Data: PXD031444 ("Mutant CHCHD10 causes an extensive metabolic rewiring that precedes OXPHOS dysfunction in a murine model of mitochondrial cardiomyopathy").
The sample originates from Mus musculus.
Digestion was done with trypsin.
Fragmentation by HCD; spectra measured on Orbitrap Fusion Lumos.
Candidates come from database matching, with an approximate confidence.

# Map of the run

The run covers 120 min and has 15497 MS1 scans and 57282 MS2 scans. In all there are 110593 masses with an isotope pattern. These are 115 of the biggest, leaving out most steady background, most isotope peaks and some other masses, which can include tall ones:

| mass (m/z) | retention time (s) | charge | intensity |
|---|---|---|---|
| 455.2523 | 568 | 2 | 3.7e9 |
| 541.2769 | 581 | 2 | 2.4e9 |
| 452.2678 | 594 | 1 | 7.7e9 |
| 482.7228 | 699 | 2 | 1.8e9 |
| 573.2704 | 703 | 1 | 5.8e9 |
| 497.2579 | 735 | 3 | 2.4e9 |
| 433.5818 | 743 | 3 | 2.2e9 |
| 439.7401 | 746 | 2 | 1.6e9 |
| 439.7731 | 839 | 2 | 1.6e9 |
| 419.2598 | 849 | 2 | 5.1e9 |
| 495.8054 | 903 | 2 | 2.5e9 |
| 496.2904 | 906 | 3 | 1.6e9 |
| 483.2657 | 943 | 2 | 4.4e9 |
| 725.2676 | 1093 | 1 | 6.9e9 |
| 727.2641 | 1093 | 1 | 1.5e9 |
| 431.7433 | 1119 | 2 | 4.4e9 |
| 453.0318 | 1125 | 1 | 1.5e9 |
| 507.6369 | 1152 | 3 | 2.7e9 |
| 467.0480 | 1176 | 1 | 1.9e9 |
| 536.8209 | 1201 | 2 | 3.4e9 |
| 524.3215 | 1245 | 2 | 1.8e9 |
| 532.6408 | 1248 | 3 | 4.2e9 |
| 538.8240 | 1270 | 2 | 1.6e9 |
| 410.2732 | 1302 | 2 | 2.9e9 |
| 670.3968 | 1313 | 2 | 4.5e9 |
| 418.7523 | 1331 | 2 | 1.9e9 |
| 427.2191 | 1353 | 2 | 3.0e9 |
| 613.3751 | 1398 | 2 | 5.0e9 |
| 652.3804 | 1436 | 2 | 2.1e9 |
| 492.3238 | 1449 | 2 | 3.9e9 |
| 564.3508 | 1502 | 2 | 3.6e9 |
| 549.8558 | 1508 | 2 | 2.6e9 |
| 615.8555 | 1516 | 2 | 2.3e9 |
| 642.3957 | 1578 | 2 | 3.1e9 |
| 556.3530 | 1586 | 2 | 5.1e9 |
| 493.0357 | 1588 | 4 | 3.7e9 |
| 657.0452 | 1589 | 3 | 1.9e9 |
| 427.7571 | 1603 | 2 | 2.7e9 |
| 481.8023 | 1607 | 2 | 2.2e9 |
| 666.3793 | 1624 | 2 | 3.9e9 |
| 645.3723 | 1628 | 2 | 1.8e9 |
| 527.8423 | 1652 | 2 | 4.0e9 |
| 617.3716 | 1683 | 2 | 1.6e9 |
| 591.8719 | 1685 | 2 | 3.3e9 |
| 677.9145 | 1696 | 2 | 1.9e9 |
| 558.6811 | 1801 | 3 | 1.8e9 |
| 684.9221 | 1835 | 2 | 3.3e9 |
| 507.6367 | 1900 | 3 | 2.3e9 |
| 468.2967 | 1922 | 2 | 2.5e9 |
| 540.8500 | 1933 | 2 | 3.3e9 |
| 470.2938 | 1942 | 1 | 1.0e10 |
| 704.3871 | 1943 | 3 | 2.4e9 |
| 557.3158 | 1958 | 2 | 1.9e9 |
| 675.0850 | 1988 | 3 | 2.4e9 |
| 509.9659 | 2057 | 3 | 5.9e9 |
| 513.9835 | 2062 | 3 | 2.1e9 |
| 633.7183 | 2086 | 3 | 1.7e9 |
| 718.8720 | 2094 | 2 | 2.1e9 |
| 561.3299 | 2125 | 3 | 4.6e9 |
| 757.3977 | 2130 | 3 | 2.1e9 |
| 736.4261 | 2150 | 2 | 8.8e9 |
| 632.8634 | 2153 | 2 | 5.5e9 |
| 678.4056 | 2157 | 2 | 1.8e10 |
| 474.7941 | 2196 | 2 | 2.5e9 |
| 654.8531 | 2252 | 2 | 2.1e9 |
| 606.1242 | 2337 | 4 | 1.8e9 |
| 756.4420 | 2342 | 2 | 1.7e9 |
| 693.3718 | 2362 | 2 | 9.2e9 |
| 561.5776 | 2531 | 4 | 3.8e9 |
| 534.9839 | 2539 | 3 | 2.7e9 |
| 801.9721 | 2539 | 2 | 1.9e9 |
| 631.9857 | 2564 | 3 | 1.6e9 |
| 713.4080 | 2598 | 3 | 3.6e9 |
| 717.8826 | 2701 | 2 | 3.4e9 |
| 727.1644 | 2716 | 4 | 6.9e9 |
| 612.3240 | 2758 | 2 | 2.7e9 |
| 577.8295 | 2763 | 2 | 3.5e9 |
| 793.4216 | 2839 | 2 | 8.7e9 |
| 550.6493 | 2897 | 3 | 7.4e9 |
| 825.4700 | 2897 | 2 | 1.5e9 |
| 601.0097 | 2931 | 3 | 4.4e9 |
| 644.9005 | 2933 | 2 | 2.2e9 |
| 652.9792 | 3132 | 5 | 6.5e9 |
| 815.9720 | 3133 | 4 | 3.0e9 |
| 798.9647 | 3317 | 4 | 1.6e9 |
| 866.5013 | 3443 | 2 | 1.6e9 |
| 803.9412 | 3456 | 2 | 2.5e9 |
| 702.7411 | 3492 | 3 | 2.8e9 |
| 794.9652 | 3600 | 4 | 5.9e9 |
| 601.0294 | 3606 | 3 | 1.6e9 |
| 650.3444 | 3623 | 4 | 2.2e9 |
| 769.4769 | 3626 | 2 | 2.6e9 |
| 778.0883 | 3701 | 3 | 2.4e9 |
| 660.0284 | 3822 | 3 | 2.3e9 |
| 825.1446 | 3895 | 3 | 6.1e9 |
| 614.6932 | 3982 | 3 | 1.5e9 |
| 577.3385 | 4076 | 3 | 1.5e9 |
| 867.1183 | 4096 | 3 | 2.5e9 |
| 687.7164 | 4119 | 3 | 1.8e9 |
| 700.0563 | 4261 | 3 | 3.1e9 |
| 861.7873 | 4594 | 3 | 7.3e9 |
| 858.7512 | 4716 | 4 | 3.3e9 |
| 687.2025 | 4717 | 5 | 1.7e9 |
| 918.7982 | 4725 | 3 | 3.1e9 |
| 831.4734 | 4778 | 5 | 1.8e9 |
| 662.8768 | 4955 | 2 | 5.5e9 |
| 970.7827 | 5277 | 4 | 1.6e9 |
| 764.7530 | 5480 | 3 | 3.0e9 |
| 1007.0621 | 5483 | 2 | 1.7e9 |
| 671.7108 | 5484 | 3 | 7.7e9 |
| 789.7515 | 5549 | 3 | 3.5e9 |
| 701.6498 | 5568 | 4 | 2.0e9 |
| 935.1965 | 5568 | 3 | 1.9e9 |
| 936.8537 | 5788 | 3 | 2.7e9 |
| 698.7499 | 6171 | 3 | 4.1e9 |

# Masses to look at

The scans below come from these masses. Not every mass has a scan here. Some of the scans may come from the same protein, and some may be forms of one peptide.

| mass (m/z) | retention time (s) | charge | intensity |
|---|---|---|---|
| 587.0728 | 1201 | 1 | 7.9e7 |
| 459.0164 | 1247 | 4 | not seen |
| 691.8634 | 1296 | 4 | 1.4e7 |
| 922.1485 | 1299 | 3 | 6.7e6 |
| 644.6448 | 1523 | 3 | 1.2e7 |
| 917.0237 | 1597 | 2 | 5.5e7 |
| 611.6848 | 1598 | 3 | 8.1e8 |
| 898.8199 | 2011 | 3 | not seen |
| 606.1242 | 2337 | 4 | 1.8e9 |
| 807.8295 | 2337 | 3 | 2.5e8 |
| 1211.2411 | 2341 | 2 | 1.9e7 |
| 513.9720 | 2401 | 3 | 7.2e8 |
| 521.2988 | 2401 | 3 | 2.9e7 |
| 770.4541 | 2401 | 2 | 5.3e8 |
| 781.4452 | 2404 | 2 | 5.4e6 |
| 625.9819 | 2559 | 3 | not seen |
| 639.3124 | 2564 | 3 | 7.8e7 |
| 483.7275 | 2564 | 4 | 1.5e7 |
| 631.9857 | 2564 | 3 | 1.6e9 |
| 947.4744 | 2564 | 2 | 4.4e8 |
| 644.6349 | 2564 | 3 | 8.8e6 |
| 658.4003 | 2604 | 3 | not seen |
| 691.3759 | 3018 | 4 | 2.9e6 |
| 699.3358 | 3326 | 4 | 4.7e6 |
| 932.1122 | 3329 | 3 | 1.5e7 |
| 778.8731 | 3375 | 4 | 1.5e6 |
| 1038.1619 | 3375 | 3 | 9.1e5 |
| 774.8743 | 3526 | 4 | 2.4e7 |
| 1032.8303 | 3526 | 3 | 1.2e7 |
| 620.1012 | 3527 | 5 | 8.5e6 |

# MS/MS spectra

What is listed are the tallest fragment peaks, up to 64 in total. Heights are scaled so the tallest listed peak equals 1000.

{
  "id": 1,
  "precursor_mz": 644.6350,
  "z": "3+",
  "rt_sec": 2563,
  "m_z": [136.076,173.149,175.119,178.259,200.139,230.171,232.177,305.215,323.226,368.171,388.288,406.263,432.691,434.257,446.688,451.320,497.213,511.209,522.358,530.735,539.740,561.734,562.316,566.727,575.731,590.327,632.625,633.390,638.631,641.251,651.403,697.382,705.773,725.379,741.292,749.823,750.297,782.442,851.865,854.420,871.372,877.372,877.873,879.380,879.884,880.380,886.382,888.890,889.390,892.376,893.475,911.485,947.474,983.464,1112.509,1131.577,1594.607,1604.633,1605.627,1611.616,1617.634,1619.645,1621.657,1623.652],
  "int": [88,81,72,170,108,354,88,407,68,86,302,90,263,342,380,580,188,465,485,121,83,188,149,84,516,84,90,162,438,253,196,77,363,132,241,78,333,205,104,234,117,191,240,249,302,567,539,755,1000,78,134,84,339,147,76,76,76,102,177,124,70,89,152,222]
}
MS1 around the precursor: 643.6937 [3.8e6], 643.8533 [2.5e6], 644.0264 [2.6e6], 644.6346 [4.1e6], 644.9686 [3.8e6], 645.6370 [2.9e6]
Candidate: (+304.21)-EQYEEEMEAK(+304.21) and a calcium ion in place of two protons (+37.947 Da), position not fixed by the fragments
Estimated confidence: highly likely, 90%
From: Myosin-6 (Myh6, Q02566)
Explained peaks:
451.32,y1
522.36,y2
651.40,y3
782.44,y4
911.49,y5
749.82,y9++
434.26,b1
562.32,b2
725.38,b3
892.38,b4
633.39,y3-H2O
893.48,y5-H2O
406.26,a1
697.38,a3
638.63,parent-H2O+++
136.08,immonium Y
305.22,tag ion

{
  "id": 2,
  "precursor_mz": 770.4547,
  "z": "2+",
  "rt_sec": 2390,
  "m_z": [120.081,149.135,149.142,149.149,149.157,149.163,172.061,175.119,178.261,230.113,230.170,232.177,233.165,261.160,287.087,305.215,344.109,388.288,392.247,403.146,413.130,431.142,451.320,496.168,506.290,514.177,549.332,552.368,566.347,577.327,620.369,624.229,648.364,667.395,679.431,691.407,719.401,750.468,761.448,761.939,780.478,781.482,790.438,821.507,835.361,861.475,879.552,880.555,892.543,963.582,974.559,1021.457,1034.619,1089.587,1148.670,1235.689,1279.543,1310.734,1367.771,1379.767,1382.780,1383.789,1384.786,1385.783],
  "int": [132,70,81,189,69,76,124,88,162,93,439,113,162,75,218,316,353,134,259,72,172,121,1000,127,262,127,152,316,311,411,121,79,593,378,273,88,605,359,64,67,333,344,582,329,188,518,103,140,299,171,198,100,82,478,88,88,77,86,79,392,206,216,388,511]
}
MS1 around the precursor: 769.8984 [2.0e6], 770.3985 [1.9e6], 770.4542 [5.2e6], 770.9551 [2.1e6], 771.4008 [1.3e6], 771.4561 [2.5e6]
Candidate: (+304.21)-SNAAAAALDK(+304.21)
Estimated confidence: almost certain, 99%
From: Myosin-6 (Myh6, Q02566) (or a close relative)
Explained peaks:
451.32,y1
566.35,y2
679.43,y3
750.47,y4
821.51,y5
892.54,y6
963.58,y7
1034.62,y8
1148.67,y9
392.25,b1
506.29,b2
577.33,b3
648.36,b4
719.40,b5
790.44,b6
861.48,b7
974.56,b8
1089.59,b9
549.33,a3
620.37,a4
691.41,a5
761.45,parent-H2O++
761.94,parent-NH3++
305.22,tag ion

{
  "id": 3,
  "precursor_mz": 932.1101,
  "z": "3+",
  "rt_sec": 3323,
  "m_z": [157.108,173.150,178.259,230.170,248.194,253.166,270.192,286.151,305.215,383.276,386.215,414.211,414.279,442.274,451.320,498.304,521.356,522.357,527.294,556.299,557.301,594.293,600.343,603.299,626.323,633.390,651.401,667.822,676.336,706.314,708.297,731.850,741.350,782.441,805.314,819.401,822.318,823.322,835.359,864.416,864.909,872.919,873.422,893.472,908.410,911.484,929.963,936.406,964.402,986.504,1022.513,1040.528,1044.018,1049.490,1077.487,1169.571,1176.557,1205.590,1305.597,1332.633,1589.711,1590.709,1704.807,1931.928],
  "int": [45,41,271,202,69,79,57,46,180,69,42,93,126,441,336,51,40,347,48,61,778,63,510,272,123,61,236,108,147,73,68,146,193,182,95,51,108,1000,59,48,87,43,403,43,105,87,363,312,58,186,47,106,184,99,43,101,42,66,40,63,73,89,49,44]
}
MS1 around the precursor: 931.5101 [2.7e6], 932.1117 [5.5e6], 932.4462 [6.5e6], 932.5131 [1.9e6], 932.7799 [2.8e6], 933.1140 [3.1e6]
Against scan 1, the neutral mass is about 862.43 Da heavier. The peaks in common include scan 1's y1, y2, y3, y4 and y5.
Candidate: (+304.21)-HDC(+47.98)DLLREQYEEEMEAK(+304.21)
Estimated confidence: highly likely, 90%
From: Myosin-6 (Myh6, Q02566)
Explained peaks:
451.32,y1
522.36,y2
651.40,y3
782.44,y4
911.48,y5
1040.53,y6
1169.57,y7
1332.63,y8
873.42,y11++
929.96,y12++
986.50,y13++
1044.02,y14++
442.27,b1
557.30,b2
708.30,b3
823.32,b4
936.41,b5
1049.49,b6
1205.59,b7
603.30,b7++
667.82,b8++
731.85,b9++
253.17,y2-NH3++
633.39,y3-H2O
893.47,y5-H2O
1022.51,y6-H2O
864.42,y11-H2O++
864.91,y11-NH3++
805.31,b4-H2O
594.29,b7-H2O++
414.28,a1
908.41,a5
270.19,LR internal
286.15,RE internal
383.28,LLR internal
414.21,REQ internal
498.30,DLLR internal
527.29,LREQ internal
305.22,tag ion

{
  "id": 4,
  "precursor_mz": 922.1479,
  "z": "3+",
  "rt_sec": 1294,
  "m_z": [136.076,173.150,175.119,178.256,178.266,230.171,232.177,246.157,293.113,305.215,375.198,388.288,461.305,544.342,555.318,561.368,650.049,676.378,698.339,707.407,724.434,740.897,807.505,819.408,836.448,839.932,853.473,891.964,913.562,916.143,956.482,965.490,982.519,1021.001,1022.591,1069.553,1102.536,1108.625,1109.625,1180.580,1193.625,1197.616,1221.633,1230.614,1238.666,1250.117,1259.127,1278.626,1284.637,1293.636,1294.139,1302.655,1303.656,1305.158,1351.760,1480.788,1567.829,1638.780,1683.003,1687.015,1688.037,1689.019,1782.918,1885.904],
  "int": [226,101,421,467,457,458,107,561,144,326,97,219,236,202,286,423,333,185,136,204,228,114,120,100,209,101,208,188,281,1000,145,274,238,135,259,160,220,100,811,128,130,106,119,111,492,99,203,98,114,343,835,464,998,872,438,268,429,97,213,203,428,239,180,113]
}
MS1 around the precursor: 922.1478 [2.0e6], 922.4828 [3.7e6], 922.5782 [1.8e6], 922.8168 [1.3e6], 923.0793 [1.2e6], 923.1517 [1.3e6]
Candidate: QK(+304.21)YEESQSELESSQK(+304.21)EAR
Estimated confidence: almost certain, 99%
From: Myosin-6 (Myh6, Q02566) (or a close relative)
Explained peaks:
175.12,y1
246.16,y2
375.20,y3
807.51,y4
1022.59,y6
1109.63,y7
555.32,y7++
1238.67,y8
1351.76,y9
676.38,y9++
1480.79,y10
740.90,y10++
1567.83,y11
1782.92,y13
891.96,y13++
956.48,y14++
1021.00,y15++
1102.54,y16++
561.37,b2
724.43,b3
853.47,b4
982.52,b5
1069.55,b6
1197.62,b7
1284.64,b8
1221.63,y8-NH3
839.93,y12-NH3++
544.34,b2-NH3
707.41,b3-NH3
836.45,b4-NH3
965.49,b5-NH3
1180.58,b7-NH3
698.34,b9-H2O++
1638.78,b11-NH3
819.41,b11-H2O++
916.14,parent-H2O+++
293.11,YE internal
136.08,immonium Y
305.22,tag ion

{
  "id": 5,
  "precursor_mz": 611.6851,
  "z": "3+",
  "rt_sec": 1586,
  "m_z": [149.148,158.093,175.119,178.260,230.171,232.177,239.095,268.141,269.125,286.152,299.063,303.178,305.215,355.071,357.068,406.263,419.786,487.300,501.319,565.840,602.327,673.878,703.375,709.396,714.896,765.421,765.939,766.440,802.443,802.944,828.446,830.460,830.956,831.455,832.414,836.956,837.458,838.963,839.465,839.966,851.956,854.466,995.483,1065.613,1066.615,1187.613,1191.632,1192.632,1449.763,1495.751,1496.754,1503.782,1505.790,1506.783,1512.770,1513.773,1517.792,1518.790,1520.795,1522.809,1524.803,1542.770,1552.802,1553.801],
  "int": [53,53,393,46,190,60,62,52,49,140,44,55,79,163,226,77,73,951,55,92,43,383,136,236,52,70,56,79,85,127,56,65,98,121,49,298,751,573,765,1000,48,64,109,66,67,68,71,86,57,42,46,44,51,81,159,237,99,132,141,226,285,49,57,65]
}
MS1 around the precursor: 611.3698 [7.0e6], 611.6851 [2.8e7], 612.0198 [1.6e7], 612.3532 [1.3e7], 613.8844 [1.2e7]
Candidate: (+304.21)-TK(+304.21)YETDAIQR
Estimated confidence: almost certain, 99%
From: Myosin-6 (Myh6, Q02566) (or a close relative)
Explained peaks:
175.12,y1
303.18,y2
487.30,y4
602.33,y5
703.38,y6
832.41,y7
995.48,y8
406.26,b1
419.79,b2++
501.32,b3++
565.84,b4++
673.88,b6++
709.40,b7++
765.94,b8++
158.09,y1-NH3
286.15,y2-NH3
305.22,tag ion
766.44,b8++ isotope

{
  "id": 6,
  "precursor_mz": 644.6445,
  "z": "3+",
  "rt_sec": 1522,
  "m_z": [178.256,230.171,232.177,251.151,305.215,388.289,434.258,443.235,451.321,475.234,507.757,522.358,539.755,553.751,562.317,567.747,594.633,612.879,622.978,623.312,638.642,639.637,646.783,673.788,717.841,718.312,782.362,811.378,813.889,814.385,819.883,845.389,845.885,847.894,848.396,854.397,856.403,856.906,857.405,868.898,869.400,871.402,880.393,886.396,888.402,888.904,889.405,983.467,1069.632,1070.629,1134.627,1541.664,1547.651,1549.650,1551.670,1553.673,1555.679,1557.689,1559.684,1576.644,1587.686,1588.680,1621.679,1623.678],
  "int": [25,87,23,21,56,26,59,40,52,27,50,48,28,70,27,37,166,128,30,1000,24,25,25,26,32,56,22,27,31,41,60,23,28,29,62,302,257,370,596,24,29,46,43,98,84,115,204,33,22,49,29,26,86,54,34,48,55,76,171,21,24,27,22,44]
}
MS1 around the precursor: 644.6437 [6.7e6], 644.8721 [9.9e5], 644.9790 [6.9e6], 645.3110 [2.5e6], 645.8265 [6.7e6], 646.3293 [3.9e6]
Candidate: (+304.21)-EQYEEEM(+15.99)EAK(+304.21) and a sodium ion in place of a proton (+21.982 Da), position not fixed by the fragments
Estimated confidence: about even, 40%
From: Myosin-6 (Myh6, Q02566), if the peptide is right
Explained peaks:
451.32,y1
522.36,y2
475.23,y5++
539.76,y6++
434.26,b1
562.32,b2
983.47,b5
443.24,y5-CH4SO++
507.76,y6-CH4SO++
623.31,parent-CH4SO+++
638.64,parent-H2O+++
305.22,tag ion

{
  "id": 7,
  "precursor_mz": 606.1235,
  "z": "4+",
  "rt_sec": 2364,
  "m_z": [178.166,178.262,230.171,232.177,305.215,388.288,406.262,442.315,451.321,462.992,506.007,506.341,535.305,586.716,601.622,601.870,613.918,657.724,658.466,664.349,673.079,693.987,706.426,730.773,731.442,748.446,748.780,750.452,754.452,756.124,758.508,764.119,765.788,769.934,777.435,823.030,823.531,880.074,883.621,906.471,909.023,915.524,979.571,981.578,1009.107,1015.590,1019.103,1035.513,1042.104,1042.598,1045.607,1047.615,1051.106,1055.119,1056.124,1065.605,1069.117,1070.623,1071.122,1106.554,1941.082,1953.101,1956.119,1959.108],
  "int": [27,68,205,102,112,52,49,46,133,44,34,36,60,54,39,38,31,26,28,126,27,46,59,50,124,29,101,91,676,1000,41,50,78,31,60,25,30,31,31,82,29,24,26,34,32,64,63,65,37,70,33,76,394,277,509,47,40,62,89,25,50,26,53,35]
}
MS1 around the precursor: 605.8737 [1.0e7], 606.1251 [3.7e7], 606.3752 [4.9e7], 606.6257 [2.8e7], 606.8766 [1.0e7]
Candidate: (+304.21)-TEELEEAK(+304.21)K(+304.21)K(+304.21)
Estimated confidence: almost certain, 99%
From: Myosin-6 (Myh6, Q02566) (or a close relative)
Explained peaks:
451.32,y1
883.62,y2
442.32,y2++
658.47,y3++
693.99,y4++
462.99,y4+++
758.51,y5++
506.01,y5+++
823.03,y6++
586.72,y7+++
406.26,b1
535.31,b2
664.35,b3
777.44,b4
906.47,b5
1035.51,b6
1106.55,b7
769.93,b8++
657.72,b9+++
601.62,parent-H2O++++
601.87,parent-NH3++++
305.22,tag ion
506.34,y5+++ isotope
823.53,y6++ isotope

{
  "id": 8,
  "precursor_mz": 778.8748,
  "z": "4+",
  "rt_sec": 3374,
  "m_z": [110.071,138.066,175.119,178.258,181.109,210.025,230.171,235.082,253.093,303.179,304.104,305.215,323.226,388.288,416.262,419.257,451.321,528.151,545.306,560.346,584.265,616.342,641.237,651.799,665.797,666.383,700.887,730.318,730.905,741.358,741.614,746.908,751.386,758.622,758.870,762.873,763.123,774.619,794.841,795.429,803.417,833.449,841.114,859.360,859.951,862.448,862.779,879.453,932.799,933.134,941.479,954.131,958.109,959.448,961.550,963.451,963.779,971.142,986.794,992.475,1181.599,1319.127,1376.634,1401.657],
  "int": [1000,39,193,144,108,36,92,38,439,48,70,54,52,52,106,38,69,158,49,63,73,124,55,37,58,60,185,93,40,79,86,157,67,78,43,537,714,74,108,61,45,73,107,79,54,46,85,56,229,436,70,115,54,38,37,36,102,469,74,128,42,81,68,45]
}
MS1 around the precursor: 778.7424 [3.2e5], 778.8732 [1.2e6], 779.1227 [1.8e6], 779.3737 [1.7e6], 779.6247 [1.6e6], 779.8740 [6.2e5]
Candidate: HDC(+57.02)DLLREQYEEEM(+15.99)EAK(+304.21)AELQR
Estimated confidence: almost certain, 99%
From: Myosin-6 (Myh6, Q02566)
Explained peaks:
175.12,y1
303.18,y2
416.26,y3
545.31,y4
616.34,y5
560.35,y7++
862.45,y18+++
954.13,y20+++
992.48,y21+++
253.09,b2
528.15,b4
641.24,b5
584.27,b9++
665.80,b10++
730.32,b11++
794.84,b12++
859.36,b13++
235.08,b2-H2O
762.87,parent-CH4SO++++
774.62,parent-NH3++++
110.07,immonium H
305.22,tag ion
763.12,parent-CH4SO++++ isotope
862.78,y18+++ isotope

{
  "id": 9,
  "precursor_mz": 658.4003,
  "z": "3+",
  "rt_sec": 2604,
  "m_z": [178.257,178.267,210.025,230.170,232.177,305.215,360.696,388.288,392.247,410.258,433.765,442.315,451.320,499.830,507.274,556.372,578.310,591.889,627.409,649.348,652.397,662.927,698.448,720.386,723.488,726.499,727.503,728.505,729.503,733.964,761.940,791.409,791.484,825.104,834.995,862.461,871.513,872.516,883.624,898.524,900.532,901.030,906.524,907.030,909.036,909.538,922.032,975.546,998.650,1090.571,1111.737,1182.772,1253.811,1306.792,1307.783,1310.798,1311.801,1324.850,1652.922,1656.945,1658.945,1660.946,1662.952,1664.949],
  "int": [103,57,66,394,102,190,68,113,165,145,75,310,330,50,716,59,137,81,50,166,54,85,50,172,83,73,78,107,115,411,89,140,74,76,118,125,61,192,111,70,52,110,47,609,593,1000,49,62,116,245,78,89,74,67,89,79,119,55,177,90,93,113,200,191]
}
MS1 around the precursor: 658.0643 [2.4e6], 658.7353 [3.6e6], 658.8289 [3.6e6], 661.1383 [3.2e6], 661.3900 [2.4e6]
Candidate: (+304.21)-SN(+0.98)AAAAALDK(+304.21)K(+304.21)
Estimated confidence: almost certain, 99%
From: Myosin-6 (Myh6, Q02566) (or a close relative)
Explained peaks:
451.32,y1
883.62,y2
442.32,y2++
998.65,y3
499.83,y3++
1111.74,y4
556.37,y4++
1182.77,y5
591.89,y5++
1253.81,y6
627.41,y6++
1324.85,y7
662.93,y7++
698.45,y8++
733.96,y9++
791.48,y10++
392.25,b1
507.27,b2
578.31,b3
649.35,b4
720.39,b5
862.46,b7
975.55,b8
1090.57,b9
761.94,b10++
652.40,parent-H2O+++
305.22,tag ion

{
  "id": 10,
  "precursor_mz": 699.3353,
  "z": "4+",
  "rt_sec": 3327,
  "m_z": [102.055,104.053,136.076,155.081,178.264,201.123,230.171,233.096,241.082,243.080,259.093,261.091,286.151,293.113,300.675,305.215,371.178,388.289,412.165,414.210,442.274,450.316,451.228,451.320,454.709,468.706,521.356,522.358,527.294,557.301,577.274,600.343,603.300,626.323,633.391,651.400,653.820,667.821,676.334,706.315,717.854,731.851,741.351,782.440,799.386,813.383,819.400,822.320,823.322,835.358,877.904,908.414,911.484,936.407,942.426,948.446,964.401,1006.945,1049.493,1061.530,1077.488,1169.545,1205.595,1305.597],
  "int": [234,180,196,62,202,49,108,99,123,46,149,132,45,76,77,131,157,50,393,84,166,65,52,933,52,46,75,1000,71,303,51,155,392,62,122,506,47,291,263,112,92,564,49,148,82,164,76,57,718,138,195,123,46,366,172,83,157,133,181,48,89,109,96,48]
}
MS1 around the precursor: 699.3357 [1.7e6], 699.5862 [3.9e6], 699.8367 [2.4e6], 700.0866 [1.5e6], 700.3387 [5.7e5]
The same neutral mass as scan 3, at another charge and at about the same time. The peaks in common include that scan's b7++, b8++, b9++, y1, y2, y3, y4 and y5.
Candidate: (+304.21)-HDC(+47.98)DLLREQYEEEMEAK(+304.21)
Estimated confidence: highly likely, 90%
From: Myosin-6 (Myh6, Q02566)
Explained peaks:
451.32,y1
522.36,y2
651.40,y3
782.44,y4
911.48,y5
442.27,b1
557.30,b2
823.32,b4
412.17,b4++
936.41,b5
468.71,b5++
1049.49,b6
1205.60,b7
603.30,b7++
667.82,b8++
731.85,b9++
813.38,b10++
877.90,b11++
942.43,b12++
1006.95,b13++
633.39,y3-H2O
908.41,a5
233.10,EM-CO internal
241.08,EE-H2O internal
243.08,EM-H2O internal
259.09,EE internal
261.09,EM internal
286.15,RE internal
293.11,YE internal
414.21,REQ internal
527.29,LREQ internal
577.27,REQY internal
102.06,immonium E
104.05,immonium M
136.08,immonium Y
305.22,tag ion

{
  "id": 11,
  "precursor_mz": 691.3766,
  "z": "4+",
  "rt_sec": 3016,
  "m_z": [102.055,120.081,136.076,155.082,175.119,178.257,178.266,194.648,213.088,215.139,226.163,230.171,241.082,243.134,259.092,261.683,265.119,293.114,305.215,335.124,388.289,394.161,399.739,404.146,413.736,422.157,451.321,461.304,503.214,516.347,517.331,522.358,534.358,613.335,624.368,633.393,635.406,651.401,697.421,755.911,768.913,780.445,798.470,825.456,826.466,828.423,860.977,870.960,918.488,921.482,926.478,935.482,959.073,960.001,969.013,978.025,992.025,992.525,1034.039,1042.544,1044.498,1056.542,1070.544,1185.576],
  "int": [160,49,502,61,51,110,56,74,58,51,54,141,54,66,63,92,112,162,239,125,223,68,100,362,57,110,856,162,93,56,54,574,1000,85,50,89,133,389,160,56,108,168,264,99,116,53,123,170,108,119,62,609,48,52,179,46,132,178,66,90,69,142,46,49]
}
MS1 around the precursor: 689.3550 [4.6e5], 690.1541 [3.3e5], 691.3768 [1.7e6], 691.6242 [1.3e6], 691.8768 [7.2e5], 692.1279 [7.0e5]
Candidate: TK(+304.21)YETDAIQRTEELEEAK(+304.21)
Estimated confidence: almost certain, 99%
From: Myosin-6 (Myh6, Q02566) (or a close relative)
Explained peaks:
451.32,y1
226.16,y1++
522.36,y2
261.68,y2++
651.40,y3
780.45,y4
768.91,y10++
825.46,y11++
860.98,y12++
918.49,y13++
969.01,y14++
534.36,b2
697.42,b3
826.47,b4
413.74,b4++
1042.54,b6
755.91,b10++
870.96,b12++
935.48,b13++
992.03,b14++
1056.54,b15++
633.39,y3-H2O
960.00,y14-H2O++
516.35,b2-H2O
517.33,b2-NH3
926.48,b13-H2O++
798.47,a4
215.14,EL-CO internal
241.08,EE-H2O internal
243.13,EL internal
259.09,EE internal
265.12,YE-CO internal
293.11,YE internal
394.16,YET internal
102.06,immonium E
136.08,immonium Y
305.22,tag ion
992.53,b14++ isotope

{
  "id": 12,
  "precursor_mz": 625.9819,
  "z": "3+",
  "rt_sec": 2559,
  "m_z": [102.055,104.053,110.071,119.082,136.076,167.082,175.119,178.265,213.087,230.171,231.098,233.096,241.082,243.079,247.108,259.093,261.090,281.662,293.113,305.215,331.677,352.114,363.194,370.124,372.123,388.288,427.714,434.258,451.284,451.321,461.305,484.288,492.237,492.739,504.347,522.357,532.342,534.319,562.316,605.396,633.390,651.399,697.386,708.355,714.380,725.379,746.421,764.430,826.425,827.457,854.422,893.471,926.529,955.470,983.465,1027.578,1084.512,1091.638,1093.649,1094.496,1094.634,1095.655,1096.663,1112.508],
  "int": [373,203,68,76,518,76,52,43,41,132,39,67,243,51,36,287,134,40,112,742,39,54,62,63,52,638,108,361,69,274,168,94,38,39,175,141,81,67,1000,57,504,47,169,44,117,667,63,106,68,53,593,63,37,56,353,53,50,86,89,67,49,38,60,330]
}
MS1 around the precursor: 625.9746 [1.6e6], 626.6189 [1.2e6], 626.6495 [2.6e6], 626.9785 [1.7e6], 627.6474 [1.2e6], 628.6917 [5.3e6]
Against scan 1, this peptide measures about 55.96 Da lighter. The peaks in common include that scan's b1, b2, b3, y1 and y2.
Candidate: (+304.21)-EQYEEEME(-18.01)AK(+304.21)
Estimated confidence: highly likely, 85%
From: Myosin-6 (Myh6, Q02566)
Explained peaks:
451.32,y1
522.36,y2
633.39,y3
764.43,y4
893.47,y5
434.26,b1
562.32,b2
725.38,b3
854.42,b4
983.47,b5
1112.51,b6
504.35,y2-H2O
746.42,y4-H2O
708.36,b3-NH3
1094.50,b6-H2O
534.32,a2
697.39,a3
826.43,a4
955.47,a5
1084.51,a6
231.10,EE-CO internal
233.10,EM-CO internal
241.08,EE-H2O internal
243.08,ME(-18.01) internal
259.09,EE internal
261.09,EM internal
293.11,YE internal
372.12,EME(-18.01) internal
102.06,immonium E
104.05,immonium M
136.08,immonium Y
305.22,tag ion

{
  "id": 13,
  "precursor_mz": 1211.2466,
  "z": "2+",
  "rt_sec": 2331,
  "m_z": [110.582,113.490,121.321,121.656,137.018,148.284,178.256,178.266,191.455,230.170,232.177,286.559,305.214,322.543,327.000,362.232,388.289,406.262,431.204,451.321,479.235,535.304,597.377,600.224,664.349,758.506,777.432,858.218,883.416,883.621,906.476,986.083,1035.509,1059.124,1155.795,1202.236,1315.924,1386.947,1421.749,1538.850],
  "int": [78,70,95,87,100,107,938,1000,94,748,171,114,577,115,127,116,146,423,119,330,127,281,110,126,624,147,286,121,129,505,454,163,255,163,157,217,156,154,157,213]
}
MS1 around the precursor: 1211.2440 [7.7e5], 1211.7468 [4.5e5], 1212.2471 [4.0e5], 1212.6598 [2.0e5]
Same neutral mass as scan 7, in a different charge state. Shared peaks include that scan's b2, b3, b4, b5, b6, y1, y2 and y5++.
Candidate: (+304.21)-TEELEEAK(+304.21)K(+304.21)K(+304.21)
Estimated confidence: almost certain, 99%
From: Myosin-6 (Myh6, Q02566) (or a close relative)
Explained peaks:
451.32,y1
883.62,y2
1315.92,y3
1386.95,y4
758.51,y5++
406.26,b1
535.30,b2
664.35,b3
777.43,b4
906.48,b5
1035.51,b6
1538.85,b8
986.08,b9++
1202.24,parent-H2O++
305.21,tag ion

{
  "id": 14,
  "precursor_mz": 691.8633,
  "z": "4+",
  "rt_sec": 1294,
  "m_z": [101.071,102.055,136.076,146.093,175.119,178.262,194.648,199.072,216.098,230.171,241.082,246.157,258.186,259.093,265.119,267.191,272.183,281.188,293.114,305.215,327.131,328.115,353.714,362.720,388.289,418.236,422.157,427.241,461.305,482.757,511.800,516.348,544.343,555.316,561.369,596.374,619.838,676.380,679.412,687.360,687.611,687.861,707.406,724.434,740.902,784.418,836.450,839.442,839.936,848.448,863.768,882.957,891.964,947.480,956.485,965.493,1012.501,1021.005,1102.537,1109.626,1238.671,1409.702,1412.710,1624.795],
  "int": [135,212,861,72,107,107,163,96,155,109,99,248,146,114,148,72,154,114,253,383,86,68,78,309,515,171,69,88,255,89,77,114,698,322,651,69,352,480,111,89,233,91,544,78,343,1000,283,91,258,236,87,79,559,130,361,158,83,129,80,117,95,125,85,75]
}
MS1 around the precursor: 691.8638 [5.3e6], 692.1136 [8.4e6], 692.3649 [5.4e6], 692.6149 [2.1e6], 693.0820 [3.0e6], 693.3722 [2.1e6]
Same neutral mass as scan 4, in a different charge state and at about the same time. The peaks in common include that scan's y7++, y8, y9++, y10++, y13++, y14++, y15++ and y16++.
Candidate: QK(+304.21)YEESQSELESSQK(+304.21)EAR
Estimated confidence: almost certain, 99%
From: Myosin-6 (Myh6, Q02566) (or a close relative)
Explained peaks:
175.12,y1
246.16,y2
511.80,y6++
1109.63,y7
555.32,y7++
1238.67,y8
619.84,y8++
676.38,y9++
740.90,y10++
784.42,y11++
848.45,y12++
891.96,y13++
956.49,y14++
1021.01,y15++
1102.54,y16++
561.37,b2
281.19,b2++
724.43,b3
362.72,b3++
427.24,b4++
839.44,y12-H2O++
839.94,y12-NH3++
882.96,y13-H2O++
947.48,y14-H2O++
1012.50,y15-NH3++
544.34,b2-NH3
272.18,b2-H2O++
707.41,b3-NH3
353.71,b3-H2O++
836.45,b4-NH3
418.24,b4-H2O++
965.49,b5-NH3
482.76,b5-H2O++
101.07,a1
687.36,parent-H2O++++
687.61,parent-NH3++++
216.10,SQ internal
241.08,EE-H2O internal
259.09,EE internal
265.12,YE-CO internal
293.11,YE internal
422.16,YEE internal
596.37,K(+304.21)Y internal
102.06,immonium E
136.08,immonium Y
305.22,tag ion
687.86,parent-NH3++++ isotope

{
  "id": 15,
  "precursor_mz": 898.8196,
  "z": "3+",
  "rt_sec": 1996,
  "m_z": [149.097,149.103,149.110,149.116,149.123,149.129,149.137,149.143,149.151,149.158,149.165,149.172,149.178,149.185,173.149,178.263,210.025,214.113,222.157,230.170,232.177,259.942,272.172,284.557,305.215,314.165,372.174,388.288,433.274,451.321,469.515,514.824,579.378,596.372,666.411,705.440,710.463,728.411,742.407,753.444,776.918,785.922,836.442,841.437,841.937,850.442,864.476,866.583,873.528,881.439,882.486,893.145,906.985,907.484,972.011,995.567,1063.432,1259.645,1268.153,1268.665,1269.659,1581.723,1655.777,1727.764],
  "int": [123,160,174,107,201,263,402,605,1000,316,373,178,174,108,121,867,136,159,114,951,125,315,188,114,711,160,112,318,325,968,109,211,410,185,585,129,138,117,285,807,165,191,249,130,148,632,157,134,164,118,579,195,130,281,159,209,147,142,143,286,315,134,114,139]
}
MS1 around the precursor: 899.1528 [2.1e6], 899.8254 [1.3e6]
Candidate: (+304.21)-QK(+304.21)YE(-18.01)ESQSELESSQK(+304.21)
Estimated confidence: less likely, 30%
Other contenders: (+304.21)-QK(+304.21)YEE(-18.01)SQSELESSQK(+304.21) (less likely, 30%); (+304.21)-QK(+304.21)YEES(-18.01)QSELESSQK(+304.21) (less likely, 20%)
From: Myosin-6 (Myh6, Q02566) (or a close relative)
Explained peaks under the best match:
451.32,y1
579.38,y2
666.41,y3
753.44,y4
882.49,y5
995.57,y6
433.27,b1
514.82,b3++
742.41,b7++
785.92,b8++
850.44,b9++
906.99,b10++
864.48,y5-H2O
776.92,b8-H2O++
841.44,b9-H2O++
841.94,b9-NH3++
893.15,parent-NH3+++
372.17,ELE internal
836.44,K(+304.21)YE(-18.01)E internal
305.22,tag ion
907.48,b10++ isotope

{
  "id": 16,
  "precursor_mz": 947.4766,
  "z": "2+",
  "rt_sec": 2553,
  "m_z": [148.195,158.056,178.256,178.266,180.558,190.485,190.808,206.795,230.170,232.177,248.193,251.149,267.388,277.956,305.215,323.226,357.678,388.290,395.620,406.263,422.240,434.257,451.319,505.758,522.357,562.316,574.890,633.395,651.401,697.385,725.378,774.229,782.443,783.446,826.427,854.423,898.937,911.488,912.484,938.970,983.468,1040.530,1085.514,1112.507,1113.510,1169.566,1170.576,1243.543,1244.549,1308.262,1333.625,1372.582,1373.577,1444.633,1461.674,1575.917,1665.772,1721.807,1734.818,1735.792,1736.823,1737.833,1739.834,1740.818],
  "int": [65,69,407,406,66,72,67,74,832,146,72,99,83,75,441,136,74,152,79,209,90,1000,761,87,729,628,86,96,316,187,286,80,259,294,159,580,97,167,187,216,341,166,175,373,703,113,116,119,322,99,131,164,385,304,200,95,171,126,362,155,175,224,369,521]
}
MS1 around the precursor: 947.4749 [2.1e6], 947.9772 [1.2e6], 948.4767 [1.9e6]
Compared with scan 12, this peptide measures about 18.01 Da heavier. Shared peaks include scan 12's b1, b2, b3, b4, b5, b6, y1 and y2. Moved by the same mass: scan 12's y3 to 651.40, y4 to 782.44, y5 to 911.49.
Candidate: (+304.21)-EQYEEEMEAK(+304.21)
Estimated confidence: almost certain, 99%
From: Myosin-6 (Myh6, Q02566)
Explained peaks:
451.32,y1
522.36,y2
651.40,y3
782.44,y4
911.49,y5
1040.53,y6
1169.57,y7
434.26,b1
562.32,b2
725.38,b3
854.42,b4
983.47,b5
1112.51,b6
1243.54,b7
1372.58,b8
633.40,y3-H2O
406.26,a1
697.39,a3
826.43,a4
938.97,parent-NH3++
305.22,tag ion
912.48,y5 isotope
1170.58,y7 isotope

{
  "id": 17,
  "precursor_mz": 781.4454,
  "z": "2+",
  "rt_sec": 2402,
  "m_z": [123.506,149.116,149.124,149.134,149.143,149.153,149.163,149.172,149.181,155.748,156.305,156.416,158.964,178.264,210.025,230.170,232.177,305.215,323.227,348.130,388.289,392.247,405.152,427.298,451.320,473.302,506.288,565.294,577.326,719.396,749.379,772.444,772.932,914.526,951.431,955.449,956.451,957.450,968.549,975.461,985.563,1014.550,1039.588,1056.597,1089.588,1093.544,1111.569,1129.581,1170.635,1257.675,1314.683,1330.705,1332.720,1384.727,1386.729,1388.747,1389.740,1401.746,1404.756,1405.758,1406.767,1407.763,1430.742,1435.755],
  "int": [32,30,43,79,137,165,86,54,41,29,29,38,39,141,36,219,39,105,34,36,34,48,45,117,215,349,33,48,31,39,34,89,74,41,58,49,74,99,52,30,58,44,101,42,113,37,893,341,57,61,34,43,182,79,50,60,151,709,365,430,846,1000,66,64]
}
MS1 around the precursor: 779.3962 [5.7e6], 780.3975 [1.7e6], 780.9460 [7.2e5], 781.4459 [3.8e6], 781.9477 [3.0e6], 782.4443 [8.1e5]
Relative to scan 2, this peptide measures about 21.98 Da heavier. The peaks in common include that scan's b1, b2, b3, b5 and y1. Moved by the same mass: scan 2's b9 to 1111.57, y4 to 772.44, y6 to 914.53, y7 to 985.56, y8 to 1056.60.
Candidate: (+304.21)-SNAAAAALDK(+304.21), carrying a sodium ion in place of a proton (+21.982 Da) at an undetermined site
Estimated confidence: highly likely, 90%
From: Myosin-6 (Myh6, Q02566) (or a close relative)
Explained peaks:
451.32,y1
772.44,y4
914.53,y6
985.56,y7
1056.60,y8
1170.64,y9
392.25,b1
506.29,b2
577.33,b3
719.40,b5
1111.57,b9
1093.54,b9-H2O
772.93,parent-NH3++
305.22,tag ion

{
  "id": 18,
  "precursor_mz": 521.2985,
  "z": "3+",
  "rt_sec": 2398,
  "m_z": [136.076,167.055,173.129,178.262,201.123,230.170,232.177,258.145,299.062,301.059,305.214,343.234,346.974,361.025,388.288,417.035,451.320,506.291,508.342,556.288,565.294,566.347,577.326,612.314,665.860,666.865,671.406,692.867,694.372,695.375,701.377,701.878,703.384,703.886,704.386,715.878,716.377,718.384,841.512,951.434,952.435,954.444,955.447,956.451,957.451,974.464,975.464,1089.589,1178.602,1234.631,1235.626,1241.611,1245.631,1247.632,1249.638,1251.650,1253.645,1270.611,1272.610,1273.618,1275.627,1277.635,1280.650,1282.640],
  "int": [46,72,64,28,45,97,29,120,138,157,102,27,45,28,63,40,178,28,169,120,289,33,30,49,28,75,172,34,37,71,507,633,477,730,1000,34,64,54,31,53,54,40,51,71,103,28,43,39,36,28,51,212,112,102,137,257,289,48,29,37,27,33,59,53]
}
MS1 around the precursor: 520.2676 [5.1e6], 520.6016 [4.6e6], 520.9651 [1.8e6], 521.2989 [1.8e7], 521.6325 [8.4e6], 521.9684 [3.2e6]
Candidate: no reliable match

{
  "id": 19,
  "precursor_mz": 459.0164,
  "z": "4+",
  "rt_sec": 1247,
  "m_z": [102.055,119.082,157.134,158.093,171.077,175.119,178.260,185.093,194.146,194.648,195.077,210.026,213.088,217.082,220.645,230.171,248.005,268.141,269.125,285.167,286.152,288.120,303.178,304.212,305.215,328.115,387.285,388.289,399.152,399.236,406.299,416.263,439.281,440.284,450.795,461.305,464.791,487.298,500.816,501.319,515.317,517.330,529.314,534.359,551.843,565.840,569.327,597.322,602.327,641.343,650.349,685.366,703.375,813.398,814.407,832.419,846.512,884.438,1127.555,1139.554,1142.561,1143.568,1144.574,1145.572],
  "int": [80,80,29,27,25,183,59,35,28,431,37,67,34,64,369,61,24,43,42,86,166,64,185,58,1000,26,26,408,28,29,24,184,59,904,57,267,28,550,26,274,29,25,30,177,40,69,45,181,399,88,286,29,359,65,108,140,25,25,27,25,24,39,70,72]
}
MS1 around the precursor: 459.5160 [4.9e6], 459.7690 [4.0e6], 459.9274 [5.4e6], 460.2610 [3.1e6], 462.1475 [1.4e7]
The same neutral mass as scan 5, at another charge, but 6 min earlier. The peaks in common include that scan's b3++, b4++, y1, y2, y4, y5, y6 and y7.
Candidate: (+304.21)-TK(+304.21)YETDAIQR
Estimated confidence: almost certain, 99%
From: Myosin-6 (Myh6, Q02566) (or a close relative)
Explained peaks:
175.12,y1
303.18,y2
416.26,y3
487.30,y4
602.33,y5
703.38,y6
832.42,y7
501.32,b3++
565.84,b4++
158.09,y1-NH3
285.17,y2-H2O
286.15,y2-NH3
399.24,y3-NH3
685.37,y6-H2O
814.41,y7-H2O
288.12,TDA internal
102.06,immonium E
305.22,tag ion

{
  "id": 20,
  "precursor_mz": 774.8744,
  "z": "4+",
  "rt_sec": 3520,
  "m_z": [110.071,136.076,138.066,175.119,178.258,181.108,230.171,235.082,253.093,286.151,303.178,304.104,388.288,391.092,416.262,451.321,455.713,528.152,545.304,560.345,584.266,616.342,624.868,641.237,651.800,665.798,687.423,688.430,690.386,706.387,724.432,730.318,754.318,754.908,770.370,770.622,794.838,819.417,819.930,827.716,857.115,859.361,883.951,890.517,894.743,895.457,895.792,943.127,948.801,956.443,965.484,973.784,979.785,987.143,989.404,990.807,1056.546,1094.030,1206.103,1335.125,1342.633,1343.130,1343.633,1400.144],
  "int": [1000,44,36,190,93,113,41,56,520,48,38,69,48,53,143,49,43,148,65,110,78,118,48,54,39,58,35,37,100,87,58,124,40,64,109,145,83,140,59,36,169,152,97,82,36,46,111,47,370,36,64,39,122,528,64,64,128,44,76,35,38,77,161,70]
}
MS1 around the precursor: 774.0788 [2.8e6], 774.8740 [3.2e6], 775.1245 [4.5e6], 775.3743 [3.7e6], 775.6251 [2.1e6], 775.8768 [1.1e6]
Compared with scan 8, the neutral mass is about 16.00 Da lighter. Recurring here: scan 8's b12++, b13++, y1, y2, y3, y4, y5 and y7++. Shifted by that mass, divided by the ion's charge: that scan's y18+++ to 857.12, y20+++ to 948.80, y21+++ to 987.14.
Candidate: HDC(+57.02)DLLREQYEEEMEAK(+304.21)AELQR
Estimated confidence: almost certain, 99%
From: Myosin-6 (Myh6, Q02566)
Explained peaks:
175.12,y1
303.18,y2
416.26,y3
545.30,y4
616.34,y5
560.35,y7++
624.87,y8++
690.39,y9++
754.91,y10++
883.95,y12++
965.48,y13++
1094.03,y15++
857.12,y18+++
895.46,y19+++
948.80,y20+++
987.14,y21+++
253.09,b2
528.15,b4
641.24,b5
754.32,b6
455.71,b7++
584.27,b9++
665.80,b10++
730.32,b11++
794.84,b12++
859.36,b13++
989.40,b15++
827.72,b17+++
286.15,y2-NH3
235.08,b2-H2O
770.37,parent-H2O++++
770.62,parent-NH3++++
391.09,DC(+57.02)D internal
110.07,immonium H
136.08,immonium Y
895.79,y19+++ isotope

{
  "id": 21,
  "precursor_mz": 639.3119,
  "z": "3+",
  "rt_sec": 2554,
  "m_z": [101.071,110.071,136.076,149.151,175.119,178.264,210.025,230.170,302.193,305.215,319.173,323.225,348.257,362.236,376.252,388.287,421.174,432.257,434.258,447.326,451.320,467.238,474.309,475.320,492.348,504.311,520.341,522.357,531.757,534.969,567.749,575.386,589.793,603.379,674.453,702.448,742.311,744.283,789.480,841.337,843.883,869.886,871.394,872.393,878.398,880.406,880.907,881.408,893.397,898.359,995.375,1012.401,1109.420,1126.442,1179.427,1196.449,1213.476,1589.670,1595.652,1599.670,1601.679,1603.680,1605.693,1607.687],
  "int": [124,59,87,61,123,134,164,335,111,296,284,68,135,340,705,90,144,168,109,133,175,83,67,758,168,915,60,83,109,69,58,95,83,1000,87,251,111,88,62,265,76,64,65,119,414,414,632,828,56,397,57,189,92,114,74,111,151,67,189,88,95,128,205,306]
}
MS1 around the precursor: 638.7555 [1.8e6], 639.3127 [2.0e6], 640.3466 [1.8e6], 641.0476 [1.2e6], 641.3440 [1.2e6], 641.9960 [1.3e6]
Candidate: (+304.21)-EQYEEEMEAK(+304.21) + a sodium ion in place of a proton (+21.982 Da) (site open)
Estimated confidence: about even, 40%
From: Myosin-6 (Myh6, Q02566), if the peptide is right
Explained peaks:
451.32,y1
522.36,y2
467.24,y5++
531.76,y6++
434.26,b1
101.07,immonium Q
136.08,immonium Y
305.22,tag ion

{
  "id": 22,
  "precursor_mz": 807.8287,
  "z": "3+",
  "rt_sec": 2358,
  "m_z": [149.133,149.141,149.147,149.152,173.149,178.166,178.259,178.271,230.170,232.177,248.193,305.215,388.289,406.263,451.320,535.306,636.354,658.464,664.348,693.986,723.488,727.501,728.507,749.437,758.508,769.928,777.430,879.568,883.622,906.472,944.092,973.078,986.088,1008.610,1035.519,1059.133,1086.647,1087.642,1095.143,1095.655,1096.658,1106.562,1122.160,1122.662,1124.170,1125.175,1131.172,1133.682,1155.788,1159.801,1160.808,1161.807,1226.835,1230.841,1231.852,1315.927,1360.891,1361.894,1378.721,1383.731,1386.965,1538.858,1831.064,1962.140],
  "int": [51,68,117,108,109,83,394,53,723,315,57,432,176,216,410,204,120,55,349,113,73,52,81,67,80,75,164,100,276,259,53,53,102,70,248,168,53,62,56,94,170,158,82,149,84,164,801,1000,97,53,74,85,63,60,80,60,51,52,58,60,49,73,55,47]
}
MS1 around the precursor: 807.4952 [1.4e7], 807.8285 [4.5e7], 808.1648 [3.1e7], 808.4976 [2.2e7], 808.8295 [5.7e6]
Same neutral mass as scan 7, in a different charge state and at about the same time. Shared peaks include scan 7's b6, b7, b8++, y1, y2, y3++, y4++ and y5++.
Candidate: (+304.21)-TEELEEAK(+304.21)K(+304.21)K(+304.21)
Estimated confidence: almost certain, 99%
From: Myosin-6 (Myh6, Q02566) (or a close relative)
Explained peaks:
451.32,y1
883.62,y2
1315.93,y3
658.46,y3++
1386.97,y4
693.99,y4++
758.51,y5++
879.57,y7++
944.09,y8++
1008.61,y9++
406.26,b1
535.31,b2
664.35,b3
777.43,b4
906.47,b5
1035.52,b6
1106.56,b7
1538.86,b8
769.93,b8++
986.09,b9++
636.35,a3
749.44,a4
305.22,tag ion

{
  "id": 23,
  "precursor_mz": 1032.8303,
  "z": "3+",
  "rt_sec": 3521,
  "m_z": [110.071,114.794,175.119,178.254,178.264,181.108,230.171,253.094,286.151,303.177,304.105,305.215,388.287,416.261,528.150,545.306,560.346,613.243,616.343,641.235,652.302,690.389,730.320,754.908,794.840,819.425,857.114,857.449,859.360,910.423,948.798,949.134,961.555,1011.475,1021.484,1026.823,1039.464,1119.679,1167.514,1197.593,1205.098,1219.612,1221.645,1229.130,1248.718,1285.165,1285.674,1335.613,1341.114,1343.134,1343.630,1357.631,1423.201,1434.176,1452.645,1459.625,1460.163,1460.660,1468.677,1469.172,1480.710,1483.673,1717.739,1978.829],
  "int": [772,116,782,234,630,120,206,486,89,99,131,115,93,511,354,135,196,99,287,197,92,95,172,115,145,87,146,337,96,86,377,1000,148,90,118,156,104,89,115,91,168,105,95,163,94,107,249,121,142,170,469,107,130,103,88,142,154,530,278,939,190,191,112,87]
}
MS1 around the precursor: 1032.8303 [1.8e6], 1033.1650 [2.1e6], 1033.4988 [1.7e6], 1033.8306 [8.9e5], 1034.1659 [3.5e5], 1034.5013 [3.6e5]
Same neutral mass as scan 20, at another charge and at about the same time. Recurring here: that scan's y2, y3, y4, y5, y7++, y9++, y10++ and y20+++.
Candidate: HDC(+57.02)DLLREQYEEEMEAK(+304.21)AELQR
Estimated confidence: almost certain, 99%
From: Myosin-6 (Myh6, Q02566)
Explained peaks:
175.12,y1
303.18,y2
416.26,y3
545.31,y4
616.34,y5
1119.68,y7
560.35,y7++
1248.72,y8
690.39,y9++
754.91,y10++
819.43,y11++
1285.17,y18++
948.80,y20+++
253.09,b2
528.15,b4
641.24,b5
910.42,b7
1039.46,b8
1167.51,b9
1459.63,b11
730.32,b11++
794.84,b12++
859.36,b13++
1341.11,b19++
286.15,y2-NH3
1219.61,y17-H2O++
613.24,a5
1011.48,a8
1026.82,parent-H2O+++
110.07,immonium H
305.22,tag ion
949.13,y20+++ isotope
1285.67,y18++ isotope

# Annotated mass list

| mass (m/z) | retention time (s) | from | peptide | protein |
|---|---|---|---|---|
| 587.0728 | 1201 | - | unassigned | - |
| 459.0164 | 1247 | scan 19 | (+304.21)-TK(+304.21)YETDAIQR | Myh6 (or a close relative) |
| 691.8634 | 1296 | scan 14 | QK(+304.21)YEESQSELESSQK(+304.21)EAR | Myh6 (or a close relative) |
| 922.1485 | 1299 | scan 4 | QK(+304.21)YEESQSELESSQK(+304.21)EAR | Myh6 (or a close relative) |
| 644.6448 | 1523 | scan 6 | (+304.21)-EQYEEEM(+15.99)EAK(+304.21) with a sodium ion in place of a proton (+21.982 Da); the site is not settled (only a guess) | Myh6, if the peptide is right |
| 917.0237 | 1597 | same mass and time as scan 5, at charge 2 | (+304.21)-TK(+304.21)YETDAIQR | Myh6 (or a close relative) |
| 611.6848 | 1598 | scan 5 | (+304.21)-TK(+304.21)YETDAIQR | Myh6 (or a close relative) |
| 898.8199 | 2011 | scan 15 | (+304.21)-QK(+304.21)YE(-18.01)ESQSELESSQK(+304.21) (site uncertain) | Myh6 (or a close relative) |
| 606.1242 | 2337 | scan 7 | (+304.21)-TEELEEAK(+304.21)K(+304.21)K(+304.21) | Myh6 (or a close relative) |
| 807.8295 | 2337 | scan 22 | (+304.21)-TEELEEAK(+304.21)K(+304.21)K(+304.21) | Myh6 (or a close relative) |
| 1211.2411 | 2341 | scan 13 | (+304.21)-TEELEEAK(+304.21)K(+304.21)K(+304.21) | Myh6 (or a close relative) |
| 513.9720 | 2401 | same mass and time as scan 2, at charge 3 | (+304.21)-SNAAAAALDK(+304.21) | Myh6 (or a close relative) |
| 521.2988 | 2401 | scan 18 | unassigned | - |
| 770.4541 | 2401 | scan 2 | (+304.21)-SNAAAAALDK(+304.21) | Myh6 (or a close relative) |
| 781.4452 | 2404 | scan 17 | (+304.21)-SNAAAAALDK(+304.21), carrying a sodium ion in place of a proton (+21.982 Da) at an undetermined site | Myh6 (or a close relative) |
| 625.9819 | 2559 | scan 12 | (+304.21)-EQYEEEME(-18.01)AK(+304.21) | Myh6 |
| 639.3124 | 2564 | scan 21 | (+304.21)-EQYEEEMEAK(+304.21) + a sodium ion in place of a proton (+21.982 Da) (site open) (only a guess) | Myh6, if the peptide is right |
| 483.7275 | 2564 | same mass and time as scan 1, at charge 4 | (+304.21)-EQYEEEMEAK(+304.21) and a calcium ion in place of two protons (+37.947 Da), position not fixed by the fragments | Myh6 |
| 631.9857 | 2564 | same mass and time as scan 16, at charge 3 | (+304.21)-EQYEEEMEAK(+304.21) | Myh6 |
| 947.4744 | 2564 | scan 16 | (+304.21)-EQYEEEMEAK(+304.21) | Myh6 |
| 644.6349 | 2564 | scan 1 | (+304.21)-EQYEEEMEAK(+304.21) with a calcium ion in place of two protons (+37.947 Da); the site is not settled | Myh6 |
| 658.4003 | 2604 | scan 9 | (+304.21)-SN(+0.98)AAAAALDK(+304.21)K(+304.21) | Myh6 (or a close relative) |
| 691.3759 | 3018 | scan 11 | TK(+304.21)YETDAIQRTEELEEAK(+304.21) | Myh6 (or a close relative) |
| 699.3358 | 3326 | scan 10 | (+304.21)-HDC(+47.98)DLLREQYEEEMEAK(+304.21) | Myh6 |
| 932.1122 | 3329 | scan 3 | (+304.21)-HDC(+47.98)DLLREQYEEEMEAK(+304.21) | Myh6 |
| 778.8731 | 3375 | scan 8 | HDC(+57.02)DLLREQYEEEM(+15.99)EAK(+304.21)AELQR | Myh6 |
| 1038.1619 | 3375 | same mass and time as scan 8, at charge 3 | HDC(+57.02)DLLREQYEEEM(+15.99)EAK(+304.21)AELQR | Myh6 |
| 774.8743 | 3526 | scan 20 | HDC(+57.02)DLLREQYEEEMEAK(+304.21)AELQR | Myh6 |
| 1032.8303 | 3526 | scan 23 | HDC(+57.02)DLLREQYEEEMEAK(+304.21)AELQR | Myh6 |
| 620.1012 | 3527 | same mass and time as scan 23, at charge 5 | HDC(+57.02)DLLREQYEEEMEAK(+304.21)AELQR | Myh6 |

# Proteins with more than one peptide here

- Scans 1, 2, 3, 4, 5, 7, 8, 9, 10, 11, 12, 13, 14, 15, 16, 17, 19, 20, 22 and 23: 10 peptides of Myosin-6 (Myh6, Q02566). These scans cover residues 1340-1361, 1375-1394, 1437-1447 and 1460-1477 of its 1938 residues. 7 of the peptides could also come from a close relative. Scans 6 and 21 may belong here too.